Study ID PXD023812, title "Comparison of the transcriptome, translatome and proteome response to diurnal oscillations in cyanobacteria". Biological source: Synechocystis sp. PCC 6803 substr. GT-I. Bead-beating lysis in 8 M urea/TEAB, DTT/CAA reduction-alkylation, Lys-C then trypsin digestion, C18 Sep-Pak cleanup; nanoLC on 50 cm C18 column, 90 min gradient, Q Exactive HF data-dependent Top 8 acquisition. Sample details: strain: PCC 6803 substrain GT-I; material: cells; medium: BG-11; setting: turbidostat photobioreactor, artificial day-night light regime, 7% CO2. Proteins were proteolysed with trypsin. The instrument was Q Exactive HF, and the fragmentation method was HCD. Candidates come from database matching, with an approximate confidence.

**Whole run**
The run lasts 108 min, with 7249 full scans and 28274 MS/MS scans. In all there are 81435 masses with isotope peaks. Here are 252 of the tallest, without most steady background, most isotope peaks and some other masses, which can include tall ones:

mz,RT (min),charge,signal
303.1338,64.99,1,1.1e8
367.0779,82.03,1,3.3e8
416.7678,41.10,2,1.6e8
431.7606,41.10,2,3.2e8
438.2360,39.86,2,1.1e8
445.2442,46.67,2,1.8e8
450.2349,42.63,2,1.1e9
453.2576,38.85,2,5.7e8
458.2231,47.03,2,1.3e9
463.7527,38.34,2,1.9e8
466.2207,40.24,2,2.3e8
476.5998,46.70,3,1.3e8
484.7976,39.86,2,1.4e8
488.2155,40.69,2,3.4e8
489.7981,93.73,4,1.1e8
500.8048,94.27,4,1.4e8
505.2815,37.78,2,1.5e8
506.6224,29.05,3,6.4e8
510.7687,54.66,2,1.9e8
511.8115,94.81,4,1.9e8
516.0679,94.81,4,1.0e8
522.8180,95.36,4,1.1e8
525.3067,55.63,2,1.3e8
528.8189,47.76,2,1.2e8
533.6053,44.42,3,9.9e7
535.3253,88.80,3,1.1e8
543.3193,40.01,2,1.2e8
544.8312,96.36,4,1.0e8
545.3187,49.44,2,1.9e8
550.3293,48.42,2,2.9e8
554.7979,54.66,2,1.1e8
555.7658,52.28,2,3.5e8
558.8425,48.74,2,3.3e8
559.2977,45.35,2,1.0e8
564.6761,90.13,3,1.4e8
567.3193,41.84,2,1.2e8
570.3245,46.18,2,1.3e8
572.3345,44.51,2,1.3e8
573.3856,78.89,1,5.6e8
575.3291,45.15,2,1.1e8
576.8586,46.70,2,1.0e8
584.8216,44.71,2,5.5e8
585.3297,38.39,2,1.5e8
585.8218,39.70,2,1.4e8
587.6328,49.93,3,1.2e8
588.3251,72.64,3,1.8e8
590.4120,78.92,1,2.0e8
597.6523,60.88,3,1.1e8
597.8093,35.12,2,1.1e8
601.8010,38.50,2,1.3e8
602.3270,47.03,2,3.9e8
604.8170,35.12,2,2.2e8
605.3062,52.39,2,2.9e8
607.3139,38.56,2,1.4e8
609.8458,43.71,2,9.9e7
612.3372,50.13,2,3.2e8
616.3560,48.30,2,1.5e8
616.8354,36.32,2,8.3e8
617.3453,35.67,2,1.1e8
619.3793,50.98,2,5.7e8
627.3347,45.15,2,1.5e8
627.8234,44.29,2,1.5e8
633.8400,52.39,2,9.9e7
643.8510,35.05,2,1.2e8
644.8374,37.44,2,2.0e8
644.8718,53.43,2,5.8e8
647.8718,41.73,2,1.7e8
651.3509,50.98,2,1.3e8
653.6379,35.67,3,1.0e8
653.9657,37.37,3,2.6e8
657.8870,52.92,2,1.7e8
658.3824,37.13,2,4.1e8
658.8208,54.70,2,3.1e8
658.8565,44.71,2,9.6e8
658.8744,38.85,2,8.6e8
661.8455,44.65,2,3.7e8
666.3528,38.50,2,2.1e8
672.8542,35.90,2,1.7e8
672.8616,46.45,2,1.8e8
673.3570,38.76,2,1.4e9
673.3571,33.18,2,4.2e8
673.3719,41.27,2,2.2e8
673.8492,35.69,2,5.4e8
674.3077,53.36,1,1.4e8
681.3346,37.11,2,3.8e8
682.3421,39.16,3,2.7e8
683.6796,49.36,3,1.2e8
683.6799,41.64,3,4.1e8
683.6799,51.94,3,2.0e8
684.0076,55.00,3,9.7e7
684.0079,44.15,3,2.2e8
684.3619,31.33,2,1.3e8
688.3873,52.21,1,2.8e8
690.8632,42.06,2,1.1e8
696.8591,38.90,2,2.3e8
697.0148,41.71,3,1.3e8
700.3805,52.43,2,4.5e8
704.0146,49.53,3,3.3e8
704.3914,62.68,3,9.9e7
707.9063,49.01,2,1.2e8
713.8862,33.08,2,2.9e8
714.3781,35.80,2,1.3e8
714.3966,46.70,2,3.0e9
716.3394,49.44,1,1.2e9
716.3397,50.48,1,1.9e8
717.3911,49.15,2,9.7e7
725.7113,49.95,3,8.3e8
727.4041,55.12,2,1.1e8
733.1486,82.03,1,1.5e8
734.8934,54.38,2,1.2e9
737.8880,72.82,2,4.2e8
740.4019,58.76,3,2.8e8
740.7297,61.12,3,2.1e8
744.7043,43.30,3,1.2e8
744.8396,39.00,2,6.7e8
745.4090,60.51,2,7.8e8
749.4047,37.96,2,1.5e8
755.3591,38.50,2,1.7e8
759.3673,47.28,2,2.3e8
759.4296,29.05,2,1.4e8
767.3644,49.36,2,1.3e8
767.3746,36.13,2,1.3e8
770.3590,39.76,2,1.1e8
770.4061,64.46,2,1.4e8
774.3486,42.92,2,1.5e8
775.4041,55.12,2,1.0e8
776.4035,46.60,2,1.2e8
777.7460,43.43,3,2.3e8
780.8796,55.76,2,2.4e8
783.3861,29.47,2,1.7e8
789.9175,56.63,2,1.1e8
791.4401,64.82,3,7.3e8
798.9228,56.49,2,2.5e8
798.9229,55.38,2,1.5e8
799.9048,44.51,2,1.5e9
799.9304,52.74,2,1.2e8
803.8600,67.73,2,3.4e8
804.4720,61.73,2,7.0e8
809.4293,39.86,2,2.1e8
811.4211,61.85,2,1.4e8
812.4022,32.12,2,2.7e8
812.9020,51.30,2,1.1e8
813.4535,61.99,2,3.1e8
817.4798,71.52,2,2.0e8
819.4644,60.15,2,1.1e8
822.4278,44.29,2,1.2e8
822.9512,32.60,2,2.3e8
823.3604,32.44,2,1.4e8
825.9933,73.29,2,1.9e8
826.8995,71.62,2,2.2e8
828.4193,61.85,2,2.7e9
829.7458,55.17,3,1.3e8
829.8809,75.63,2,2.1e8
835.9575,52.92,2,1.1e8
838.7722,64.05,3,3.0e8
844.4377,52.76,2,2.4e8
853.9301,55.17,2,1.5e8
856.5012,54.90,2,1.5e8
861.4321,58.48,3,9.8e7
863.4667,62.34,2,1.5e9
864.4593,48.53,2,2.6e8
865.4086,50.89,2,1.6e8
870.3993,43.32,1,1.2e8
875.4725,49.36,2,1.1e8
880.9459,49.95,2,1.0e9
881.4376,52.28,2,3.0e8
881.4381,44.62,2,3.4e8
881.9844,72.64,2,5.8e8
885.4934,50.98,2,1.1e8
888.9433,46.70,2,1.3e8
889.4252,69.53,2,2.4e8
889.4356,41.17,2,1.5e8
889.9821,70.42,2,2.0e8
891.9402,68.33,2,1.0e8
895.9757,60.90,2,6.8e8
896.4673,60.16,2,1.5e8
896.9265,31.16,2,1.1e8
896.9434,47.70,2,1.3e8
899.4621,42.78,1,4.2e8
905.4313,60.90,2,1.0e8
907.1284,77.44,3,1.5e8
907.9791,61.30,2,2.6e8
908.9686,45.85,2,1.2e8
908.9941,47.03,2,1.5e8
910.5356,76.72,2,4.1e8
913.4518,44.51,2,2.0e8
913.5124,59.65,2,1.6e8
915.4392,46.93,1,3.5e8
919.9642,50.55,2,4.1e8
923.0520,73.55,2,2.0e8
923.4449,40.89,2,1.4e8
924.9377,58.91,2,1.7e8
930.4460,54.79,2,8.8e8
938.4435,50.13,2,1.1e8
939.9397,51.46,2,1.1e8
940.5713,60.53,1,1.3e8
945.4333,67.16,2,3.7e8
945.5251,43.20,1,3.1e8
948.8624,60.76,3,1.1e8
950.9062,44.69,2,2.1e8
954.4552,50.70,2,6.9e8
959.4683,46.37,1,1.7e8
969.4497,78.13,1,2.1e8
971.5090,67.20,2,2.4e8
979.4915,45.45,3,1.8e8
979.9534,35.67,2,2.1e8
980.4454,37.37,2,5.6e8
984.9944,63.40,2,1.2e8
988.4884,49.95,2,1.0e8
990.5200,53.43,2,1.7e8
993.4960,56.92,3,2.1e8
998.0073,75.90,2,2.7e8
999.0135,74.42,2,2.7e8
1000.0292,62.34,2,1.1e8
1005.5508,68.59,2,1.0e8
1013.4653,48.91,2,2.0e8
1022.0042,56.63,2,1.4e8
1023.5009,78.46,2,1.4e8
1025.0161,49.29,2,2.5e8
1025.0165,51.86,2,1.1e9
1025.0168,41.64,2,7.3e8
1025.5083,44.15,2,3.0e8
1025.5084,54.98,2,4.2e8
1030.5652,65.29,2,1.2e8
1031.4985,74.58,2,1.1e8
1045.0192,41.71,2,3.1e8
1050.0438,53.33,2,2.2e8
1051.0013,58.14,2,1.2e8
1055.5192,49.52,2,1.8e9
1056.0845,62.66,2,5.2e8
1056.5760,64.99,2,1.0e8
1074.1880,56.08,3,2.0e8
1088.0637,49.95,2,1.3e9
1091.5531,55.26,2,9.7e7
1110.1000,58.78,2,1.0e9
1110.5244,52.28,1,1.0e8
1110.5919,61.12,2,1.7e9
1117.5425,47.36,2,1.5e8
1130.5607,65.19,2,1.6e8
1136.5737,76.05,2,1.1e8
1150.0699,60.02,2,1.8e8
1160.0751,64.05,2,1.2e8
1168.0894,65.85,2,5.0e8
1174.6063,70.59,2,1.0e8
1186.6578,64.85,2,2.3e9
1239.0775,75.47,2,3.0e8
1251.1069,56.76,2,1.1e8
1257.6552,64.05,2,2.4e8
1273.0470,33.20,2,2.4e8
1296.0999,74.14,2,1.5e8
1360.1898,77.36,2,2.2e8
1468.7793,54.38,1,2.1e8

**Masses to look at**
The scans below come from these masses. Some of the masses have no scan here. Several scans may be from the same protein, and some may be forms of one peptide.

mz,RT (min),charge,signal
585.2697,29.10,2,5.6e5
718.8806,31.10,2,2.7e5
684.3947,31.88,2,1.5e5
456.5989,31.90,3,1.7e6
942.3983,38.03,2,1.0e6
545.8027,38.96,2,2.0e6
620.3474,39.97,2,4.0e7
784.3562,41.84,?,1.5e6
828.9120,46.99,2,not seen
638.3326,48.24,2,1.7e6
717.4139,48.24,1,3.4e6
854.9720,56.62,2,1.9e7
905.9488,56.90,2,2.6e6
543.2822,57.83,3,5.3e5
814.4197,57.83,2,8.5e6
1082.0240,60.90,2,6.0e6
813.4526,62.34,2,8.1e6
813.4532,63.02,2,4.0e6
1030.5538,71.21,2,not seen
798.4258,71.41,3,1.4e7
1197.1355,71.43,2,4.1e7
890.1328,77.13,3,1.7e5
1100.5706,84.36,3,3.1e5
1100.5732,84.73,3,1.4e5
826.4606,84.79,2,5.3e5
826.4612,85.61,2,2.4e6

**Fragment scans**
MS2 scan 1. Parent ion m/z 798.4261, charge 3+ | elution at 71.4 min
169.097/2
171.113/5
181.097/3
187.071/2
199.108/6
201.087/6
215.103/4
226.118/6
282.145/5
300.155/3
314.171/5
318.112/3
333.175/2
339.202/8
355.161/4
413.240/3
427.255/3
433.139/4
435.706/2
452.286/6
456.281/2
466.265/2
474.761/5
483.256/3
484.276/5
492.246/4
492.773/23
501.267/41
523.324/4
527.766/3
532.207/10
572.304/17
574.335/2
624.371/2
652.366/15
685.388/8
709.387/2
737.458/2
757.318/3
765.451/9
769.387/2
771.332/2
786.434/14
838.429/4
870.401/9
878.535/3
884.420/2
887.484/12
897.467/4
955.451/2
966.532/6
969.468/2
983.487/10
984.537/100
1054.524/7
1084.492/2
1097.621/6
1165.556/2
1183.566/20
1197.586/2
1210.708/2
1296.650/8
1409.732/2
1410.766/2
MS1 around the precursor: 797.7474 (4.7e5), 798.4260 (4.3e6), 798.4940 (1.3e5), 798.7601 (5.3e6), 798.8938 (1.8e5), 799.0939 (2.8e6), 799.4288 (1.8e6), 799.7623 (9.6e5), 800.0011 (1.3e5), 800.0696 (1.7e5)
Annotation: 169.097 AP internal; 171.113 PT-28 internal; 181.097 PT-18 internal; 187.071 GE internal; 199.108 PT internal; 201.087 AE internal; 215.103 b2; 226.118 PQ internal; 282.145 PTT-18 internal; 300.155 PTT internal; 314.171 LAE internal; 318.112 MGE internal; 333.175 y3; 339.202 PQL internal; 355.161 EPQ internal; 413.240 IPTT internal; 427.255 LLAE internal; 433.139 DMGE internal; 452.286 PQLL internal; 483.256 y5-18; 484.276 PTTLA internal; 492.773 y10^2+; 501.267 y5; 523.324 PQLLA internal; 532.207 b5; 572.304 y6; 652.366 PQLLAE internal; 685.388 y7; 757.318 b7; 786.434 y8; 870.401 b8; 887.484 y9; 966.532 y10-18; 983.487 b9; 984.537 y10; 1054.524 b10; 1097.621 y11; 1165.556 b11-18; 1183.566 b11; 1210.708 y12; 1296.650 b12; 1409.732 b13
Rank 1: VDMGEPQLLAELIPTTLAPAGEK (confidence 99%)

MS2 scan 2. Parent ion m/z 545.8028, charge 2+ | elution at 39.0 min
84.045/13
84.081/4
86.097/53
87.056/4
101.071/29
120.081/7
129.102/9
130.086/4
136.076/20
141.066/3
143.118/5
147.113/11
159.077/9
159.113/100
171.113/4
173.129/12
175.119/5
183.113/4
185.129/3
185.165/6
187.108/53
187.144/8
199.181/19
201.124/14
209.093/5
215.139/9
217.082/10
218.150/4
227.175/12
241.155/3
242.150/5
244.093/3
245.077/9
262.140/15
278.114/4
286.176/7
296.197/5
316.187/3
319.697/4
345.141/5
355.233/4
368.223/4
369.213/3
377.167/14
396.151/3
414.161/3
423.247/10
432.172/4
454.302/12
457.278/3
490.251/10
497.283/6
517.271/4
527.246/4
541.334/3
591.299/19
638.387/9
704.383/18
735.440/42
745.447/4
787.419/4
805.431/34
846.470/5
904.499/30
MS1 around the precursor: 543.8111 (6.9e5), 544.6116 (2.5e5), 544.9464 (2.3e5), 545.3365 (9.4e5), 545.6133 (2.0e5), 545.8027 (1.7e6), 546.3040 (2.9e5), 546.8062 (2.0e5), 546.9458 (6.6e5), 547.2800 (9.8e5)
Annotation: 84.081 immonium K-17; 86.097 immonium L/I; 129.102 y1-18; 130.086 y1-17; 147.113 y1; 159.113 a2; 173.129 VT-28 internal; 183.113 VT-18 internal; 187.108 b2; 187.144 TL-28 internal; 201.124 VT internal; 215.139 TL internal; 262.140 y2; 286.176 b3; 316.187 TLT internal; 369.213 b4-18; 377.167 y3; 490.251 y4; 591.299 y5; 704.383 y6; 787.419 y7-18; 805.431 y7; 904.499 y8
Rank 1: SVVTLTIDDK (confidence 99%)

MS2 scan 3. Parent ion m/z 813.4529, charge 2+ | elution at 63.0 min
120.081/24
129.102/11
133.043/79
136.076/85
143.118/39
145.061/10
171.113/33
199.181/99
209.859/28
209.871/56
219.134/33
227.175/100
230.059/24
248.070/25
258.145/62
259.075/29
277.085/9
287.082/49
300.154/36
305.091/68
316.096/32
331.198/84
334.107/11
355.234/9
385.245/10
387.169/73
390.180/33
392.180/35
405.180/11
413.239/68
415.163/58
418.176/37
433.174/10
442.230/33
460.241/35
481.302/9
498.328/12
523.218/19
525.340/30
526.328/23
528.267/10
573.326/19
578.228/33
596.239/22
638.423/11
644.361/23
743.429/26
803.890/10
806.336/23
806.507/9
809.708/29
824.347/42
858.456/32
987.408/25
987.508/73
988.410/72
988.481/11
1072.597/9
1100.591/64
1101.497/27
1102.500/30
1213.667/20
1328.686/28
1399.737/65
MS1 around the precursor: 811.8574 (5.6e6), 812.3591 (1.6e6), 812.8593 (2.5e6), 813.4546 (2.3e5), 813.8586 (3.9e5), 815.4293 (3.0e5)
Annotation: 129.102 y1-18; 199.181 a2; 227.175 b2; 300.154 LAD internal; 331.198 y3; 385.245 a4; 413.239 b4; 442.230 y4-18; 460.241 y4; 498.328 a5; 526.328 b5; 573.326 y5; 644.361 y6; 743.429 y7; 858.456 y8; 987.508 y9; 1100.591 y10; 1213.667 y11; 1328.686 y12; 1399.737 y13
Rank 1: ILADLLEDVAIEPSK (confidence 99%)
Probable co-eluting peptide: EM(+15.99)GVYLDYIC(+57.02)SGLS (2+), giving 219.134 y2; 277.085 b2; 334.107 b3; 433.174 b4; 523.218 y5; 596.239 b5; 824.347 b7; 987.408 b8

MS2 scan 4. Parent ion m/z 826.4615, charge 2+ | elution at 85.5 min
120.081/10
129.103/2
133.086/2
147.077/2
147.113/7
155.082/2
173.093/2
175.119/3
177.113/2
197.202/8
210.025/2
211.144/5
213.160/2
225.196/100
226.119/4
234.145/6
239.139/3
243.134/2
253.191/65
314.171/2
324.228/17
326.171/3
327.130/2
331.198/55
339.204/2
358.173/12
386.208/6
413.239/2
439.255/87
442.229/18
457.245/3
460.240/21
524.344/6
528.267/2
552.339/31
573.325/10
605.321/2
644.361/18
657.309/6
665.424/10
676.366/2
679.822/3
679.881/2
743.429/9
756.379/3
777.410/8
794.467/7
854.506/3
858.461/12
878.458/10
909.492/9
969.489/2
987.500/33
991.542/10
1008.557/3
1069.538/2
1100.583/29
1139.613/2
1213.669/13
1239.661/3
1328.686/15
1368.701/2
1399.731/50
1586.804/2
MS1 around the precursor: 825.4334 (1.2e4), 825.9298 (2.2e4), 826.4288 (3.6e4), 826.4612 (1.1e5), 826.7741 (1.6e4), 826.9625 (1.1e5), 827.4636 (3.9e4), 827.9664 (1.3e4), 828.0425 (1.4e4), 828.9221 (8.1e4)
Relative to scan 3, the neutral mass is about 26.02 Da heavier. Shared peaks include that scan's y6, y7, y8, y9, y10, y11, y12 and y13. Moved by the same mass: that scan's b2 to 253.191, b4 to 439.255, b5 to 552.339.
Annotation: 129.103 y1-18; 147.113 y1; 225.196 a2; 234.145 y2; 243.134 LE internal; 253.191 b2; 314.171 y3-17; 324.228 b3; 331.198 y3; 413.239 LADL internal; 439.255 b4; 442.229 y4-18; 460.240 y4; 524.344 a5; 552.339 b5; 573.325 y5; 644.361 y6; 665.424 b6; 743.429 y7; 794.467 b7; 858.461 y8; 909.492 b8; 969.489 y9-18; 987.500 y9; 1008.557 b9; 1100.583 y10; 1213.669 y11; 1328.686 y12; 1399.731 y13
Rank 1: (+26.02)-ILADLLEDVAIEPSK (confidence 85%)

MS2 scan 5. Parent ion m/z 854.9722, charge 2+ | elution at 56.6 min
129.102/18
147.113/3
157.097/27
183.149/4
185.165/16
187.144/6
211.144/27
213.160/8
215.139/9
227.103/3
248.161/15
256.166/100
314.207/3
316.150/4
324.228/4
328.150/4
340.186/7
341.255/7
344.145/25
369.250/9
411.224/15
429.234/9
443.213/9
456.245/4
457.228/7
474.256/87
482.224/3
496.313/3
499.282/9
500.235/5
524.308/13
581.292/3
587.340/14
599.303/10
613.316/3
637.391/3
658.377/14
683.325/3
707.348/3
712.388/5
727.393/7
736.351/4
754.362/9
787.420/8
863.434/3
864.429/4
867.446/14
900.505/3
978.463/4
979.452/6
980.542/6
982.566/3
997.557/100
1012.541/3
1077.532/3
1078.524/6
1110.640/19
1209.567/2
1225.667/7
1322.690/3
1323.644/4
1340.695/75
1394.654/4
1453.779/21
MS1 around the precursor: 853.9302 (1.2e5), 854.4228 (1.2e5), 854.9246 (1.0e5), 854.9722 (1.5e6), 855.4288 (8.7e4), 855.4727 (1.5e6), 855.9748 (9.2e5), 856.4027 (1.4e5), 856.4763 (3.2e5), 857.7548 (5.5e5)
Annotation: 129.102 a2; 147.113 y1; 157.097 b2; 183.149 IP-28 internal; 185.165 VI-28 internal; 211.144 IP internal; 213.160 VI internal; 227.103 PE internal; 248.161 y2; 256.166 b3; 324.228 IPL internal; 328.150 PET internal; 340.186 PLE internal; 341.255 a4; 344.145 IN(+0.98)D internal; 369.250 b4; 411.224 PLEA internal; 443.213 VIN(+0.98)D internal; 456.245 y4-18; 457.228 y4-17; 474.256 y4; 499.282 y9^2+; 524.308 PLEAL internal; 581.292 b6-18; 587.340 y5; 599.303 b6; 658.377 y6; 712.388 b7; 727.393 y13^2+; 787.420 y7; 900.505 y8; 997.557 y9; 1110.640 y10; 1225.667 y11; 1322.690 y12-18; 1340.695 y12; 1453.779 y13
Rank 1: GVVIN(+0.98)DIPLEALPETK (confidence 99%)

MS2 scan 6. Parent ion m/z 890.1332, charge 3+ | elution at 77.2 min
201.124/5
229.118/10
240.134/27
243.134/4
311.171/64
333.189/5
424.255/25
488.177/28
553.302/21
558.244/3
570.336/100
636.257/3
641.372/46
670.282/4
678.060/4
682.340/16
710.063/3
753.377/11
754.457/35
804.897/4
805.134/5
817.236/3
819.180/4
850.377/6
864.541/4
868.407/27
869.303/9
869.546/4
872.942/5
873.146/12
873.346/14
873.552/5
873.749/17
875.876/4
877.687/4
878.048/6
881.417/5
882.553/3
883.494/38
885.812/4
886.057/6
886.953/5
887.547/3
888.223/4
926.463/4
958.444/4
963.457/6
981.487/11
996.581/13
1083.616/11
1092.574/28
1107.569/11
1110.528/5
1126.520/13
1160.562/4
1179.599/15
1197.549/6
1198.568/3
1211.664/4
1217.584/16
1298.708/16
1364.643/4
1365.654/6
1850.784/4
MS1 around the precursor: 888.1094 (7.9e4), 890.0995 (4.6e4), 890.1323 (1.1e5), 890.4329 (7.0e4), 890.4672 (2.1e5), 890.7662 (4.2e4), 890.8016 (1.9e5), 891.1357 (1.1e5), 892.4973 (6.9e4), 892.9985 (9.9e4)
Annotation: 201.124 IS internal; 229.118 DI internal; 240.134 b3; 243.134 LE internal; 311.171 b4; 424.255 b5; 553.302 b6; 570.336 y5; 641.372 y6; 682.340 b7; 753.377 b8; 754.457 y7; 868.407 b9; 883.494 y8; 981.487 b10; 996.581 y9; 1083.616 y10; 1110.528 b11; 1211.664 y11; 1298.708 y12
Rank 1: (+26.02)-AAAALEEADIEFISQSLELAPAQVR (confidence 90%)

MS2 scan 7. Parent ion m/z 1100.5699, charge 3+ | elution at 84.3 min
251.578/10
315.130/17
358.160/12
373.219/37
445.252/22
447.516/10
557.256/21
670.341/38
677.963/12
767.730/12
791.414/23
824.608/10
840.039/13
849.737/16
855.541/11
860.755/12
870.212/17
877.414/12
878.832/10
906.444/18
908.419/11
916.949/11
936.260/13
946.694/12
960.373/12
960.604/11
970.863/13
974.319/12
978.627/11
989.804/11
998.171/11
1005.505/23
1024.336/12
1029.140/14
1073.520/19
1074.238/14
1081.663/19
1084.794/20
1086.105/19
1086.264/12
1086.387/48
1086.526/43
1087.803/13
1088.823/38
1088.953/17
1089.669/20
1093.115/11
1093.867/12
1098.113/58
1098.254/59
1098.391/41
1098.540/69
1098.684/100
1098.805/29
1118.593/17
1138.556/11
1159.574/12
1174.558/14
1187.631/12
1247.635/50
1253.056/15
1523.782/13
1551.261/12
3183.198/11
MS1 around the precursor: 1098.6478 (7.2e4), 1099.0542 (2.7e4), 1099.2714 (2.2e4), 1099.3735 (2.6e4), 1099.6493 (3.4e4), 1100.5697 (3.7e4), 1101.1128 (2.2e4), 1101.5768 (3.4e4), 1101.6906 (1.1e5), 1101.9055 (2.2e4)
Annotation: 315.130 b3; 445.252 y4; 557.256 b5; 670.341 b6; 791.414 y7; 906.444 y8; 1005.505 y9; 1118.593 y10; 1247.635 y11
Rank 1: AQDLEIPILSVDQDTLTTVEIVDQAFGNVR (confidence 90%)

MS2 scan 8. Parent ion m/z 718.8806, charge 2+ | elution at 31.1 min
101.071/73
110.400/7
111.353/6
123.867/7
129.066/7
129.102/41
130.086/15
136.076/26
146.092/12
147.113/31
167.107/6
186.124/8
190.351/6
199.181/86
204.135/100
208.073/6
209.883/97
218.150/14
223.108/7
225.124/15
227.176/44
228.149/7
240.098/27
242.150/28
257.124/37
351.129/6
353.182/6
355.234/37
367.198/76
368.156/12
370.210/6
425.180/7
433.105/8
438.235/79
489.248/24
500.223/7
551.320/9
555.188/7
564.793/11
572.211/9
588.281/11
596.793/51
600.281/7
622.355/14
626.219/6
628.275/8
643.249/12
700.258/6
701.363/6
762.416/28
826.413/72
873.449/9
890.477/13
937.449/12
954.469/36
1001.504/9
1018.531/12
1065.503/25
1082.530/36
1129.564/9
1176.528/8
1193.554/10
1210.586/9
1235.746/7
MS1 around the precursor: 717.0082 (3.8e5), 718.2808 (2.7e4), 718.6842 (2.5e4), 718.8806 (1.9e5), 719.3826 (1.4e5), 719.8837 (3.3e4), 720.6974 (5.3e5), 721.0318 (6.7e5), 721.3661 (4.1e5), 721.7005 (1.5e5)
Annotation: 101.071 immonium Q; 129.102 y1-18; 130.086 y1-17; 136.076 immonium Y; 147.113 y1; 186.124 y2-18; 199.181 a2; 204.135 y2; 227.176 b2; 242.150 LQ internal; 257.124 QQ internal; 355.234 b3; 367.198 y3; 370.210 LQQ internal; 438.235 y4; 551.320 y5; 622.355 y6; 762.416 y8-64; 826.413 y8; 890.477 y9-64; 937.449 y9-17; 954.469 y9; 1018.531 y10-64; 1065.503 y10-17; 1082.530 y10; 1193.554 y11-17; 1210.586 y11
Rank 1: LLQQQGM(+15.99)AIAYGK (confidence 99%)

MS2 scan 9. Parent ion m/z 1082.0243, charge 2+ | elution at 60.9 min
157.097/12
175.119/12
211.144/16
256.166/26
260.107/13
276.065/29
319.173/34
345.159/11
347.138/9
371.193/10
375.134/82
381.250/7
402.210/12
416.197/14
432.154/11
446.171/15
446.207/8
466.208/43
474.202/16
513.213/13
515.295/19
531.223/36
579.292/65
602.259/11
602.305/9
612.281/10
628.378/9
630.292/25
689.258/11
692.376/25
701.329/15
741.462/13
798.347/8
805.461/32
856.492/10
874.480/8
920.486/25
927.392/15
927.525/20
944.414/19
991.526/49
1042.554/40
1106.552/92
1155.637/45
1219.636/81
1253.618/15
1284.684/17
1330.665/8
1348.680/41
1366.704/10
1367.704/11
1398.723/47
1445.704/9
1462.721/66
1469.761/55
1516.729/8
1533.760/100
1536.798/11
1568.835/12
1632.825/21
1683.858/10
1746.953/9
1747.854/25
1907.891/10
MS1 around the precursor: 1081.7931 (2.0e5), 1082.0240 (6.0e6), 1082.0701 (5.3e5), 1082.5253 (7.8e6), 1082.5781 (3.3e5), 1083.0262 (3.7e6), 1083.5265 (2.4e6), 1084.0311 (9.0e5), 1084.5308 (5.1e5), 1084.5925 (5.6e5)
Annotation: 157.097 b2; 175.119 y1; 256.166 b3; 260.107 VC(+57.02) internal; 276.065 C(+57.02)D internal; 319.173 y3; 375.134 VC(+57.02)D internal; 402.210 y4-64; 416.197 b4; 446.171 C(+57.02)DVA internal; 466.208 y4; 474.202 VVC(+57.02)D internal; 513.213 b5-18; 515.295 y5-64; 531.223 b5; 579.292 y5; 612.281 b6-18; 628.378 y6-64; 630.292 b6; 692.376 y6; 701.329 b7; 741.462 y7-64; 798.347 b8-17; 805.461 y7; 856.492 y8-64; 920.486 y8; 927.392 b9-17; 927.525 y9-64; 944.414 b9; 991.526 y9; 1042.554 y10-64; 1106.552 y10; 1155.637 y11-64; 1219.636 y11; 1284.684 y12-64; 1330.665 y12-18; 1348.680 y12; 1398.723 y13-64; 1445.704 y13-17; 1462.721 y13; 1469.761 y14-64; 1516.729 y14-17; 1533.760 y14; 1568.835 y15-64; 1632.825 y15; 1683.858 y16-64; 1747.854 y16; 1907.891 y17
Rank 1: GVVC(+57.02)DVANEIDADLIIM(+15.99)GSR (confidence 99%)

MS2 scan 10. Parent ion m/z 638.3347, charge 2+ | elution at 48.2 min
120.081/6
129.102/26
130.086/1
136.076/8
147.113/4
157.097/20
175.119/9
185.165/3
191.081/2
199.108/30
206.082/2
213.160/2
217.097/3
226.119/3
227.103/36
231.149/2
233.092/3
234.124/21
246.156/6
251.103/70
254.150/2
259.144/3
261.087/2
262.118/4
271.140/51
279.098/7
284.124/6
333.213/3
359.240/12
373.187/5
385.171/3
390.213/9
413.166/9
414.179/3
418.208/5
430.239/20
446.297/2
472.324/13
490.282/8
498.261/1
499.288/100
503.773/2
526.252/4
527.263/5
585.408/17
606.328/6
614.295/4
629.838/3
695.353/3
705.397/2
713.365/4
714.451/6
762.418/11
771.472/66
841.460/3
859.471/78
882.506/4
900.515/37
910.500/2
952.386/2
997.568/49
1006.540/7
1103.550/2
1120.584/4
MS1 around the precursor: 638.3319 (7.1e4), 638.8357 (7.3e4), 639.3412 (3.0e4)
Annotation: 136.076 immonium Y; 175.119 y1; 199.108 PE-28 internal; 227.103 PE internal; 246.156 y2; 251.103 a2; 261.087 b2-18; 279.098 b2; 284.124 PEG internal; 359.240 y3; 413.166 PEGE internal; 472.324 y4; 490.282 y9-18^2+; 499.288 y9^2+; 526.252 PEGEL internal; 585.408 y5; 714.451 y6; 771.472 y7; 882.506 y8-18; 900.515 y8; 997.568 y9
Rank 1: DYPEGELILAR (confidence 99%)

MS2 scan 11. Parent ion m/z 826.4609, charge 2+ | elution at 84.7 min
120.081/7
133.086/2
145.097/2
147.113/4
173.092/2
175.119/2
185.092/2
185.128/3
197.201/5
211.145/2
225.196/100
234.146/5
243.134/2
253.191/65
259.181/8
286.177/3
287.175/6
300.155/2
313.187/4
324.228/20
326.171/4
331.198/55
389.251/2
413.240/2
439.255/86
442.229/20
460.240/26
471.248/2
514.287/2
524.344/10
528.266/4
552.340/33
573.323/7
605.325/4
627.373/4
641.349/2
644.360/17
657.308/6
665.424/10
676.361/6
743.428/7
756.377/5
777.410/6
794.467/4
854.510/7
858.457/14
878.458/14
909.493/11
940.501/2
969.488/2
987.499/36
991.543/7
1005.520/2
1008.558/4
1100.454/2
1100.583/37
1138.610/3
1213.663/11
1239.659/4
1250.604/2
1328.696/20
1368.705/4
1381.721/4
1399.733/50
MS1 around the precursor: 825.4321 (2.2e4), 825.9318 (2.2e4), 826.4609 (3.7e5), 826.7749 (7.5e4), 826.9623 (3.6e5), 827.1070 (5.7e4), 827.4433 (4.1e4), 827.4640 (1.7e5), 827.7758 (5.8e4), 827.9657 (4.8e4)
Same precursor as scan 4. The peaks in common include scan 4's y6, y7, y8, y9, y10, y11, y12 and y13.
Annotation: 147.113 y1; 185.092 PS internal; 185.128 LA internal; 225.196 a2; 234.146 y2; 243.134 LE internal; 253.191 b2; 300.155 LAD internal; 313.187 y3-18; 324.228 b3; 331.198 y3; 413.240 LADL internal; 439.255 b4; 442.229 y4-18; 460.240 y4; 471.248 DLLE internal; 524.344 a5; 552.340 b5; 573.323 y5; 644.360 y6; 665.424 b6; 743.428 y7; 794.467 b7; 858.457 y8; 909.493 b8; 969.488 y9-18; 987.499 y9; 1008.558 b9; 1100.583 y10; 1213.663 y11; 1328.696 y12; 1381.721 y13-18; 1399.733 y13
Rank 1: (+26.02)-ILADLLEDVAIEPSK (confidence 80%)

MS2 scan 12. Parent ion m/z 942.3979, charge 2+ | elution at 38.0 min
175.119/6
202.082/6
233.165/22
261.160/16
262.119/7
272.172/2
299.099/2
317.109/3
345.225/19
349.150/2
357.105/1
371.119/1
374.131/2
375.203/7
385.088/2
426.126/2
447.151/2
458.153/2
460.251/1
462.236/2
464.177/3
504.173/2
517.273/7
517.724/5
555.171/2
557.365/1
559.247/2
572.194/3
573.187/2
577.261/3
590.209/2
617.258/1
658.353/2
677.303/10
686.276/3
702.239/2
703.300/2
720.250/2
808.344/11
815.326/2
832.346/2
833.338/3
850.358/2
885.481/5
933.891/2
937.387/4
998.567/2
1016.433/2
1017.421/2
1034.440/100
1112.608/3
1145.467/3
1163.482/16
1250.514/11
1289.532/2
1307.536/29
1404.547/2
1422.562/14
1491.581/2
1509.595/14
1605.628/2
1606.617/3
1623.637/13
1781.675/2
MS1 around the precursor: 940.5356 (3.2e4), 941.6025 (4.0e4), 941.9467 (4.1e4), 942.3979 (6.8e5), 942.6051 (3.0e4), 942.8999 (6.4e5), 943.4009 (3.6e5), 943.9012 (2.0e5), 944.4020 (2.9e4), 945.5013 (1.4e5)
Annotation: 175.119 y1; 202.082 NS internal; 233.165 a2; 261.160 b2; 262.119 FN internal; 299.099 NSD-18 internal; 317.109 NSD internal; 345.225 y3; 349.150 FNS internal; 374.131 NSDG internal; 375.203 b3; 460.251 y4; 462.236 b4; 464.177 FNSD internal; 517.273 y5; 517.724 y9^2+; 559.247 b5-18; 577.261 b5; 617.258 b6-17; 677.303 y6; 703.300 b7-18; 808.344 y7; 832.346 b8-18; 833.338 b8-17; 850.358 b8; 933.891 prec-17^2+; 937.387 y8; 1016.433 y9-18; 1017.421 y9-17; 1034.440 y9; 1145.467 y10-18; 1163.482 y10; 1250.514 y11; 1289.532 y12-18; 1307.536 y12; 1404.547 y13-18; 1422.562 y13; 1491.581 y14-18; 1509.595 y14; 1605.628 y15-18; 1606.617 y15-17; 1623.637 y15
Rank 1: IFNSDGSEPEMC(+57.02)GN(+0.98)GIR (confidence 99%)

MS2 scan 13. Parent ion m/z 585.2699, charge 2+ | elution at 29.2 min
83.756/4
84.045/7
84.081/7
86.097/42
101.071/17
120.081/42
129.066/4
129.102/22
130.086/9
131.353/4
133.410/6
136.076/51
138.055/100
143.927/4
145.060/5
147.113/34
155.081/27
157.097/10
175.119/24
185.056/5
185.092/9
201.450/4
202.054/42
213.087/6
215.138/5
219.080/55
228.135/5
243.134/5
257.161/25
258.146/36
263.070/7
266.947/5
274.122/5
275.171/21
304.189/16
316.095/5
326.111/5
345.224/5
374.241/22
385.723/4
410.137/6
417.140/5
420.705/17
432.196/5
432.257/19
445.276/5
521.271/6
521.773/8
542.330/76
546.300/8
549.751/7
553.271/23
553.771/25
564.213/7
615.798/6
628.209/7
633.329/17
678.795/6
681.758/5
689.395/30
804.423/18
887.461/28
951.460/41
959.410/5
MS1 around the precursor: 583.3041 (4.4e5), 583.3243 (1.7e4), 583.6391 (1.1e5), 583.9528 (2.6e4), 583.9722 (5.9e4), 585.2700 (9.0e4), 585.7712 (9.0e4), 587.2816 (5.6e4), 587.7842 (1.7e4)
Annotation: 84.045 immonium Q-17; 84.081 immonium K-17; 101.071 immonium Q; 120.081 immonium F; 129.102 y1-18; 130.086 y1-17; 147.113 y1; 155.081 b2-64; 219.080 b2; 257.161 y2-18; 258.146 y2-17; 275.171 y2; 374.241 y3; 410.137 M(+15.99)DF internal; 417.140 b4-64; 445.276 y4; 542.330 y5; 549.751 y9^2+; 553.271 prec-64^2+; 553.771 prec-64^2+ M+1; 564.213 b5-64; 628.209 b5; 689.395 y6; 804.423 y7; 887.461 y8-64; 951.460 y8
Rank 1: AM(+15.99)M(+15.99)DFPAVQK (confidence 99%)

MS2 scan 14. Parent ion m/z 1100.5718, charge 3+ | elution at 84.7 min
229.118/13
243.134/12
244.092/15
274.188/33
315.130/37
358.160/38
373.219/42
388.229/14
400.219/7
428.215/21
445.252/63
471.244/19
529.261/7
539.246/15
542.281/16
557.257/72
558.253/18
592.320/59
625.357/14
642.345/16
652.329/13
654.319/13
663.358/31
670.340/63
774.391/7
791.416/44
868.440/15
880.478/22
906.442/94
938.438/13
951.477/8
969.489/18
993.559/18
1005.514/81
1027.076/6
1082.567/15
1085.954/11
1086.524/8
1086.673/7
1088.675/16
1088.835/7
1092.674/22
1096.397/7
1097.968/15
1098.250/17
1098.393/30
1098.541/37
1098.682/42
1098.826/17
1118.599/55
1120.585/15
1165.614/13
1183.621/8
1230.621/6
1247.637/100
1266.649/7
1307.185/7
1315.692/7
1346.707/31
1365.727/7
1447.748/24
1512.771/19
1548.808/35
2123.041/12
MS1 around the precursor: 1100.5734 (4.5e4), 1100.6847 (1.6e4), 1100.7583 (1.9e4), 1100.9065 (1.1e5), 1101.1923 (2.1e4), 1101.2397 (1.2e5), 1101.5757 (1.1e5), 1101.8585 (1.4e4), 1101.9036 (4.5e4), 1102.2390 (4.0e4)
The same precursor as scan 7 and at about the same time. Recurring here: that scan's b5, b6, y4, y7, y8, y9, y10 and y11.
Annotation: 229.118 DL internal; 243.134 LE internal; 244.092 QD internal; 274.188 y2; 315.130 b3; 358.160 DLE internal; 388.229 y3; 400.219 a4; 428.215 b4; 445.252 y4; 471.244 DLEI internal; 529.261 a5; 539.246 b5-18; 557.257 b5; 592.320 y5; 625.357 PILSVD internal; 642.345 a6; 652.329 b6-18; 663.358 y6; 670.340 b6; 774.391 y7-17; 791.416 y7; 880.478 b8; 906.442 y8; 993.559 b9; 1005.514 y9; 1118.599 y10; 1230.621 y11-17; 1247.637 y11; 1307.185 y24-17^2+; 1315.692 y24^2+; 1346.707 y12; 1447.748 y13; 1548.808 y14
Rank 1: AQDLEIPILSVDQDTLTTVEIVDQAFGNVR (confidence 99%)

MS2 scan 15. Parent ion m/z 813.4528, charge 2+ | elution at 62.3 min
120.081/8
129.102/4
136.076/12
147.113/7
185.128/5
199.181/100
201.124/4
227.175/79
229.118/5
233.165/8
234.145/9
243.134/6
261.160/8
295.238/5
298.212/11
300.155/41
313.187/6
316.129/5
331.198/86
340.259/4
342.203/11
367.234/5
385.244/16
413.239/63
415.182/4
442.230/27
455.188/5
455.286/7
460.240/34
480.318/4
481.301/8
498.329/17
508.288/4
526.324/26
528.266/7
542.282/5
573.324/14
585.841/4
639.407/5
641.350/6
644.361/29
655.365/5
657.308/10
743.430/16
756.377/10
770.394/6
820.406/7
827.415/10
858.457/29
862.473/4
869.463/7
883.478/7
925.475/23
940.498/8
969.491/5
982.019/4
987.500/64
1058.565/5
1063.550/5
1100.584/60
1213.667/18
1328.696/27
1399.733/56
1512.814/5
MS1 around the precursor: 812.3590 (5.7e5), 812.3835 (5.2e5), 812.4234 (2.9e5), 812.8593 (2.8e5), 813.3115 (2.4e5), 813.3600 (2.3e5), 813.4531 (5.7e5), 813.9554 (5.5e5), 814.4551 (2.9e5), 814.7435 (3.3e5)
The same precursor as scan 3. Recurring here: that scan's y6, y7, y8, y9, y10, y11, y12 and y13.
Annotation: 129.102 y1-18; 147.113 y1; 185.128 LA internal; 199.181 a2; 201.124 DL-28 internal; 227.175 b2; 229.118 DL internal; 234.145 y2; 243.134 LE internal; 298.212 b3; 300.155 LAD internal; 313.187 y3-18; 331.198 y3; 342.203 DLL internal; 385.244 a4; 413.239 b4; 415.182 EDVA internal; 442.230 y4-18; 460.240 y4; 498.329 a5; 526.324 b5; 542.282 y10-17^2+; 573.324 y5; 639.407 b6; 644.361 y6; 743.430 y7; 858.457 y8; 883.478 b8; 969.491 y9-18; 987.500 y9; 1100.584 y10; 1213.667 y11; 1328.696 y12; 1399.733 y13; 1512.814 y14
Rank 1: ILADLLEDVAIEPSK (confidence 99%)

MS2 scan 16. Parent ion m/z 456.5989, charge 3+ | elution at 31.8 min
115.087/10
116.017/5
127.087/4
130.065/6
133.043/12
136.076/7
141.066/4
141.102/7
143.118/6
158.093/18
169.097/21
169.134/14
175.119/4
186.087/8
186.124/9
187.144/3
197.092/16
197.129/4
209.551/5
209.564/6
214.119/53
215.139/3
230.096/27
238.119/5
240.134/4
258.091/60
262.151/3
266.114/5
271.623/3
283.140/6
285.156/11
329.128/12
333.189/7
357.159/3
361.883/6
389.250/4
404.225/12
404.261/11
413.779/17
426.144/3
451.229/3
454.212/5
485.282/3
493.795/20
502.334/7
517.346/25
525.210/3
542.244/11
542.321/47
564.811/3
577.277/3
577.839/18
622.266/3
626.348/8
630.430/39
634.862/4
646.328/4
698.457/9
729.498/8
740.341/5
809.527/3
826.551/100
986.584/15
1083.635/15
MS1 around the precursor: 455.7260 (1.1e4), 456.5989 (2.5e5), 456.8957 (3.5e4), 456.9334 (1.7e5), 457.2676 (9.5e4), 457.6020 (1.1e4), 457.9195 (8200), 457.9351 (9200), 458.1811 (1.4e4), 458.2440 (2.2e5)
Annotation: 133.043 immonium C(cam); 141.102 AP-28 internal; 158.093 NA-28 internal; 169.097 AP internal; 169.134 PV-28 internal; 186.087 NA internal; 186.124 a2; 187.144 LT-28 internal; 197.092 b2-17; 197.129 PV internal; 214.119 b2; 215.139 LT internal; 230.096 PC(+57.02)-28 internal; 258.091 PC(+57.02) internal; 283.140 NAP internal; 285.156 b3; 329.128 APC(+57.02) internal; 357.159 C(+57.02)PV internal; 361.883 y9^3+; 404.261 y3; 413.779 y7^2+; 454.212 PC(+57.02)PV internal; 485.282 y8-17^2+; 493.795 y8^2+; 517.346 y4; 525.210 b5-17; 542.244 b5; 542.321 y9^2+; 577.839 y10^2+; 622.266 b6-17; 626.348 y11-17^2+; 630.430 y5; 634.862 y11^2+; 729.498 y6; 809.527 y7-17; 826.551 y7; 986.584 y8; 1083.635 y9
Rank 1: VNAPC(+57.02)PVLLTRK (confidence 99%)

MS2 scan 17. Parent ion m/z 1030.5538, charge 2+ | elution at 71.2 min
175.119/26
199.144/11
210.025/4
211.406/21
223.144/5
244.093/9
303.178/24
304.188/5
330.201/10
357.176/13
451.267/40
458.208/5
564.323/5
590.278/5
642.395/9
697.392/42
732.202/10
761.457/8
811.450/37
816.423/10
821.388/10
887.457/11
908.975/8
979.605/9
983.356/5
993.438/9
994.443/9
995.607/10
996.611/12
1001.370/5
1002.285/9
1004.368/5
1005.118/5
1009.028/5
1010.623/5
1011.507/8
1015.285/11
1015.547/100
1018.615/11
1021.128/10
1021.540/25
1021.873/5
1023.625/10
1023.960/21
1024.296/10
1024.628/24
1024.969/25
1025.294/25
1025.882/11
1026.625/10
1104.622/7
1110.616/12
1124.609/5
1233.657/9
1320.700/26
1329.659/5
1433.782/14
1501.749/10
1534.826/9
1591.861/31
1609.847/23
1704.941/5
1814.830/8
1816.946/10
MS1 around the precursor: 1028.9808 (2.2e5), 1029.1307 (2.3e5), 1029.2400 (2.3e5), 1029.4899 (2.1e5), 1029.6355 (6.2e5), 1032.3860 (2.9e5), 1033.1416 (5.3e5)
Annotation: 175.119 y1; 199.144 a2; 451.267 y3; 697.392 y12^2+; 811.450 y14^2+; 908.975 y16-17^2+; 1011.507 y9; 1609.847 b15; 1816.946 y16-17
Rank 1: (+26.02)-SLPDLDRLLGTSLSDYIR (confidence 30%)

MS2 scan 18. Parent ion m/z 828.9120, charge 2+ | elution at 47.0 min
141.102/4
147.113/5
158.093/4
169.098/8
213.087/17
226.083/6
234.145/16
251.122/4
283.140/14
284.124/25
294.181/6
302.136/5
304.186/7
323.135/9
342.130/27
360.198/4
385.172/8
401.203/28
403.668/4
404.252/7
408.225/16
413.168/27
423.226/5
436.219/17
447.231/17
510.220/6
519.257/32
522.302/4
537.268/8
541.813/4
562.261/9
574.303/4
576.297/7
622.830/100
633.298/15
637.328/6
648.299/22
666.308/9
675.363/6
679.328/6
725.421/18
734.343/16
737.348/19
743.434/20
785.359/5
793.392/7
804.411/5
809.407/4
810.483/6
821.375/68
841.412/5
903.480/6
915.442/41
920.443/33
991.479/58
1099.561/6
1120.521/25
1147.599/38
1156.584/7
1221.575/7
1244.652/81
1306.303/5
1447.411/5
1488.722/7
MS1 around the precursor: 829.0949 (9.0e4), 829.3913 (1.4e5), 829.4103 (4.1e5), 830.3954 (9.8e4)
Annotation: 141.102 a2; 147.113 y1; 169.098 b2; 234.145 y2; 284.124 b3; 342.130 PDE internal; 385.172 a4; 404.252 y4; 413.168 b4; 510.220 b5; 574.303 y11^2+; 576.297 y6; 622.830 y12^2+; 675.363 y7; 793.392 y15^2+; 804.411 y8; 903.480 y9; 1120.521 b11-18; 1147.599 y11; 1244.652 y12; 1488.722 y14
Rank 1: APDEPPFVEVGDAVSK (confidence 99%)

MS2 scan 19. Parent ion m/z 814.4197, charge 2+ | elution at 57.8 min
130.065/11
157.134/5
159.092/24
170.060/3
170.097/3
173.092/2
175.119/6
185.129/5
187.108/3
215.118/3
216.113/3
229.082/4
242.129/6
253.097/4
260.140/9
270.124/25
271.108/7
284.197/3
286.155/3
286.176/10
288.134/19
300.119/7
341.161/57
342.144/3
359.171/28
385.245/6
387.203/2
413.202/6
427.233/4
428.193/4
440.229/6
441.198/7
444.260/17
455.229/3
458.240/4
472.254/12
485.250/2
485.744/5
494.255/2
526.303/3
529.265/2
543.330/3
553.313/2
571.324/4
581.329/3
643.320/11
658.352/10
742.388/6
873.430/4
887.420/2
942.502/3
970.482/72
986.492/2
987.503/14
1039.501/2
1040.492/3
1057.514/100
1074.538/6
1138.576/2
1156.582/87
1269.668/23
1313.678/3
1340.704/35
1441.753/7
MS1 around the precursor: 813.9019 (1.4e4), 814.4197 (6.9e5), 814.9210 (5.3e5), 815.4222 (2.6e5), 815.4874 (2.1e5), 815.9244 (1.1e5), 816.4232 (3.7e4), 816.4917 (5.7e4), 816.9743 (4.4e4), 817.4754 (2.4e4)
Annotation: 157.134 AI-28 internal; 159.092 immonium W; 173.092 TA internal; 175.119 y1; 185.129 AI internal; 187.108 VS internal; 260.140 a2; 270.124 b2-18; 284.197 AIV internal; 286.176 TAI internal; 288.134 b2; 341.161 b3-18; 359.171 b3; 385.245 TAIV internal; 444.260 a4; 472.254 b4; 485.250 y3; 485.744 y8^2+; 529.265 y9^2+; 543.330 a5; 553.313 b5-18; 571.324 b5; 643.320 y5; 658.352 b6; 742.388 y6; 873.430 y7; 970.482 y8; 1039.501 y9-18; 1040.492 y9-17; 1057.514 y9; 1138.576 y10-18; 1156.582 y10; 1269.668 y11; 1340.704 y12; 1441.753 y13
Rank 1: WTAIVSPMVGTFYR (confidence 99%)

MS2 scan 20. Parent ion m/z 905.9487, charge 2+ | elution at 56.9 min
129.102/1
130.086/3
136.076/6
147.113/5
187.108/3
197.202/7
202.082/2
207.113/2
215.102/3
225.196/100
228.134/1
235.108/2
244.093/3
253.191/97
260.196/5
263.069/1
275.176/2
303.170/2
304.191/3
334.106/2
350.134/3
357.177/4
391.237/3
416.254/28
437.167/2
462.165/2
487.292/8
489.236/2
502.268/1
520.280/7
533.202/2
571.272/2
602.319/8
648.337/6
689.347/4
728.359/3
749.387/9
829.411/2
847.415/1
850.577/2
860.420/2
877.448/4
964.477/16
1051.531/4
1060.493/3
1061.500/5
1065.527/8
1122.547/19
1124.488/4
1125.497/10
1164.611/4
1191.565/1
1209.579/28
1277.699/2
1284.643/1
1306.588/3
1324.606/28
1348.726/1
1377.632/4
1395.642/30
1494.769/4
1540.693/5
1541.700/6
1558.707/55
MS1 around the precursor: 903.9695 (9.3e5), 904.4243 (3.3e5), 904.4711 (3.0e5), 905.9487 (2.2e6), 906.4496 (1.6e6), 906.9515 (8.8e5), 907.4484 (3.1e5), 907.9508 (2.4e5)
Annotation: 129.102 y1-18; 130.086 y1-17; 136.076 immonium Y; 147.113 y1; 207.113 YA-28 internal; 225.196 a2; 235.108 YA internal; 253.191 b2; 260.196 y2; 350.134 YAD internal; 391.237 y3; 416.254 b3; 437.167 YADS internal; 487.292 b4; 502.268 y4-18; 520.280 y4; 602.319 b5; 648.337 y5; 689.347 b6; 728.359 b7-18; 749.387 y6; 829.411 b8-18; 847.415 b8; 860.420 y7-17; 877.448 y7; 964.477 y8; 1065.527 y9; 1122.547 y10; 1191.565 y11-18; 1209.579 y11; 1306.588 y12-18; 1324.606 y12; 1377.632 y13-18; 1395.642 y13; 1540.693 y14-18; 1541.700 y14-18 M+1; 1558.707 y14
Rank 1: (+26.02)-ILYADSGTSQTQEMLK (confidence 65%)

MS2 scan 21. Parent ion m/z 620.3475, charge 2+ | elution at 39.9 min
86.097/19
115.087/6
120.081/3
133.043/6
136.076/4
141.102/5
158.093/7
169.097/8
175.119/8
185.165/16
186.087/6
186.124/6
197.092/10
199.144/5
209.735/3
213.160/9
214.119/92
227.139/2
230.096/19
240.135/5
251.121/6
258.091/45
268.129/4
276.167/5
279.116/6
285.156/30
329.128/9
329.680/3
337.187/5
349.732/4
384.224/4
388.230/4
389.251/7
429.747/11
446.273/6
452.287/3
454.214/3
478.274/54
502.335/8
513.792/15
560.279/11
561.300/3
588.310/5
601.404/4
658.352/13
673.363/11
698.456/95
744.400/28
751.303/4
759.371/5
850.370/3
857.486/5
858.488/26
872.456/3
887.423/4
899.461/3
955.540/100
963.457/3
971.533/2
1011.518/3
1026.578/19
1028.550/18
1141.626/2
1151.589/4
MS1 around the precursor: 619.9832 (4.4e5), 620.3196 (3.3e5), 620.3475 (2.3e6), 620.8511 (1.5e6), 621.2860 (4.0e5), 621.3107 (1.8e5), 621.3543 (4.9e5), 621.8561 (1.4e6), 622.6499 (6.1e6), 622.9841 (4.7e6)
Compared with scan 16, this peptide measures about 128.09 Da lighter. The peaks in common include that scan's b2 and b3. Moved by the same mass: that scan's y3 to 276.167 (y2 here), y4 to 389.251 (y3 here), y5 to 502.335 (y4 here), y6 to 601.404 (y5 here), y7 to 698.456 (y6 here).
Annotation: 86.097 immonium L/I; 133.043 immonium C(cam); 141.102 AP-28 internal; 158.093 y1-17; 169.097 AP internal; 175.119 y1; 185.165 VL-28 internal; 186.087 NA internal; 186.124 a2; 197.092 b2-17; 213.160 VL internal; 214.119 b2; 230.096 PC(+57.02)-28 internal; 258.091 PC(+57.02) internal; 268.129 b3-17; 276.167 y2; 285.156 b3; 329.128 APC(+57.02) internal; 349.732 y6^2+; 389.251 y3; 429.747 y7^2+; 454.214 PC(+57.02)PV internal; 478.274 y8^2+; 502.335 y4; 513.792 y9^2+; 601.404 y5; 698.456 y6; 858.488 y7; 955.540 y8; 1026.578 y9
Rank 1: VNAPC(+57.02)PVLLTR (confidence 99%)

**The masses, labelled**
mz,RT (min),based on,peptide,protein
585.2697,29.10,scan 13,AM(+15.99)M(+15.99)DFPAVQK,Slr0244 protein (P72700)
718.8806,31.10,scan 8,LLQQQGM(+15.99)AIAYGK,slr0039
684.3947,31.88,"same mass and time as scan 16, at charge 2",VNAPC(+57.02)PVLLTRK,Slr0244 protein (P72700)
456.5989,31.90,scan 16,VNAPC(+57.02)PVLLTRK,Slr0244 protein (P72700)
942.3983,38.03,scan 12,IFNSDGSEPEMC(+57.02)GN(+0.98)GIR,dapF
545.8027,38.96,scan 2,SVVTLTIDDK,hoxU
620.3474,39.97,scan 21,VNAPC(+57.02)PVLLTR,Slr0244 protein (P72700)
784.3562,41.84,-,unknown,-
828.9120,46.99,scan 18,APDEPPFVEVGDAVSK,accB
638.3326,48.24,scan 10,DYPEGELILAR,Slr0244 protein (P72700)
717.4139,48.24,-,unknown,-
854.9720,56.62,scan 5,GVVIN(+0.98)DIPLEALPETK,slr0039
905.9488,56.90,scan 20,(+26.02)-ILYADSGTSQTQEMLK (uncertain),"Slr0244 protein (P72700), if the peptide is right"
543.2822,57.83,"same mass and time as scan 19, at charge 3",WTAIVSPMVGTFYR,accB
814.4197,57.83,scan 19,WTAIVSPMVGTFYR,accB
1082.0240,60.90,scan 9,GVVC(+57.02)DVANEIDADLIIM(+15.99)GSR,Slr0244 protein (P72700)
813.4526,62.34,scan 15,ILADLLEDVAIEPSK,Slr0244 protein (P72700)
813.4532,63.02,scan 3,ILADLLEDVAIEPSK,Slr0244 protein (P72700)
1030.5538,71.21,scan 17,(+26.02)-SLPDLDRLLGTSLSDYIR (only a guess),"Slr0244 protein (P72700), if the peptide is right"
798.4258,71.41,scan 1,VDMGEPQLLAELIPTTLAPAGEK,dapF
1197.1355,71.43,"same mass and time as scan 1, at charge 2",VDMGEPQLLAELIPTTLAPAGEK,dapF
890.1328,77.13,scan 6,(+26.02)-AAAALEEADIEFISQSLELAPAQVR,slr0039
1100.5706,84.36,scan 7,AQDLEIPILSVDQDTLTTVEIVDQAFGNVR,slr0039
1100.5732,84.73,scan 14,AQDLEIPILSVDQDTLTTVEIVDQAFGNVR,slr0039
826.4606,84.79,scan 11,(+26.02)-ILADLLEDVAIEPSK (uncertain),"Slr0244 protein (P72700), if the peptide is right"
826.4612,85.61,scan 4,(+26.02)-ILADLLEDVAIEPSK,Slr0244 protein (P72700)

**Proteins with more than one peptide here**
- Scans 1 and 12: 2 peptides of Diaminopimelate epimerase (dapF, P74667). These scans cover residues 64-80 and 118-140 of its 279 residues.
- Scans 3, 4, 9, 10, 13, 15, 16 and 21: 6 peptides of Slr0244 protein (slr0244, P72700). These scans cover residues 21-30, 58-72, 84-103, 166-176 and 270-281 of its 284 residues. Scans 11, 17 and 20 may belong here too.
- Scans 5, 6, 7, 8 and 14: 4 peptides of Uncharacterized protein slr0039 (slr0039, Q55458). These scans cover residues 29-41, 50-74, 170-185 and 298-327 of its 357 residues.
- Scans 18 and 19: 2 peptides of Biotin carboxyl carrier protein of acetyl-CoA carboxylase (accB, Q55120). These scans cover residues 77-90 and 93-108 of its 154 residues.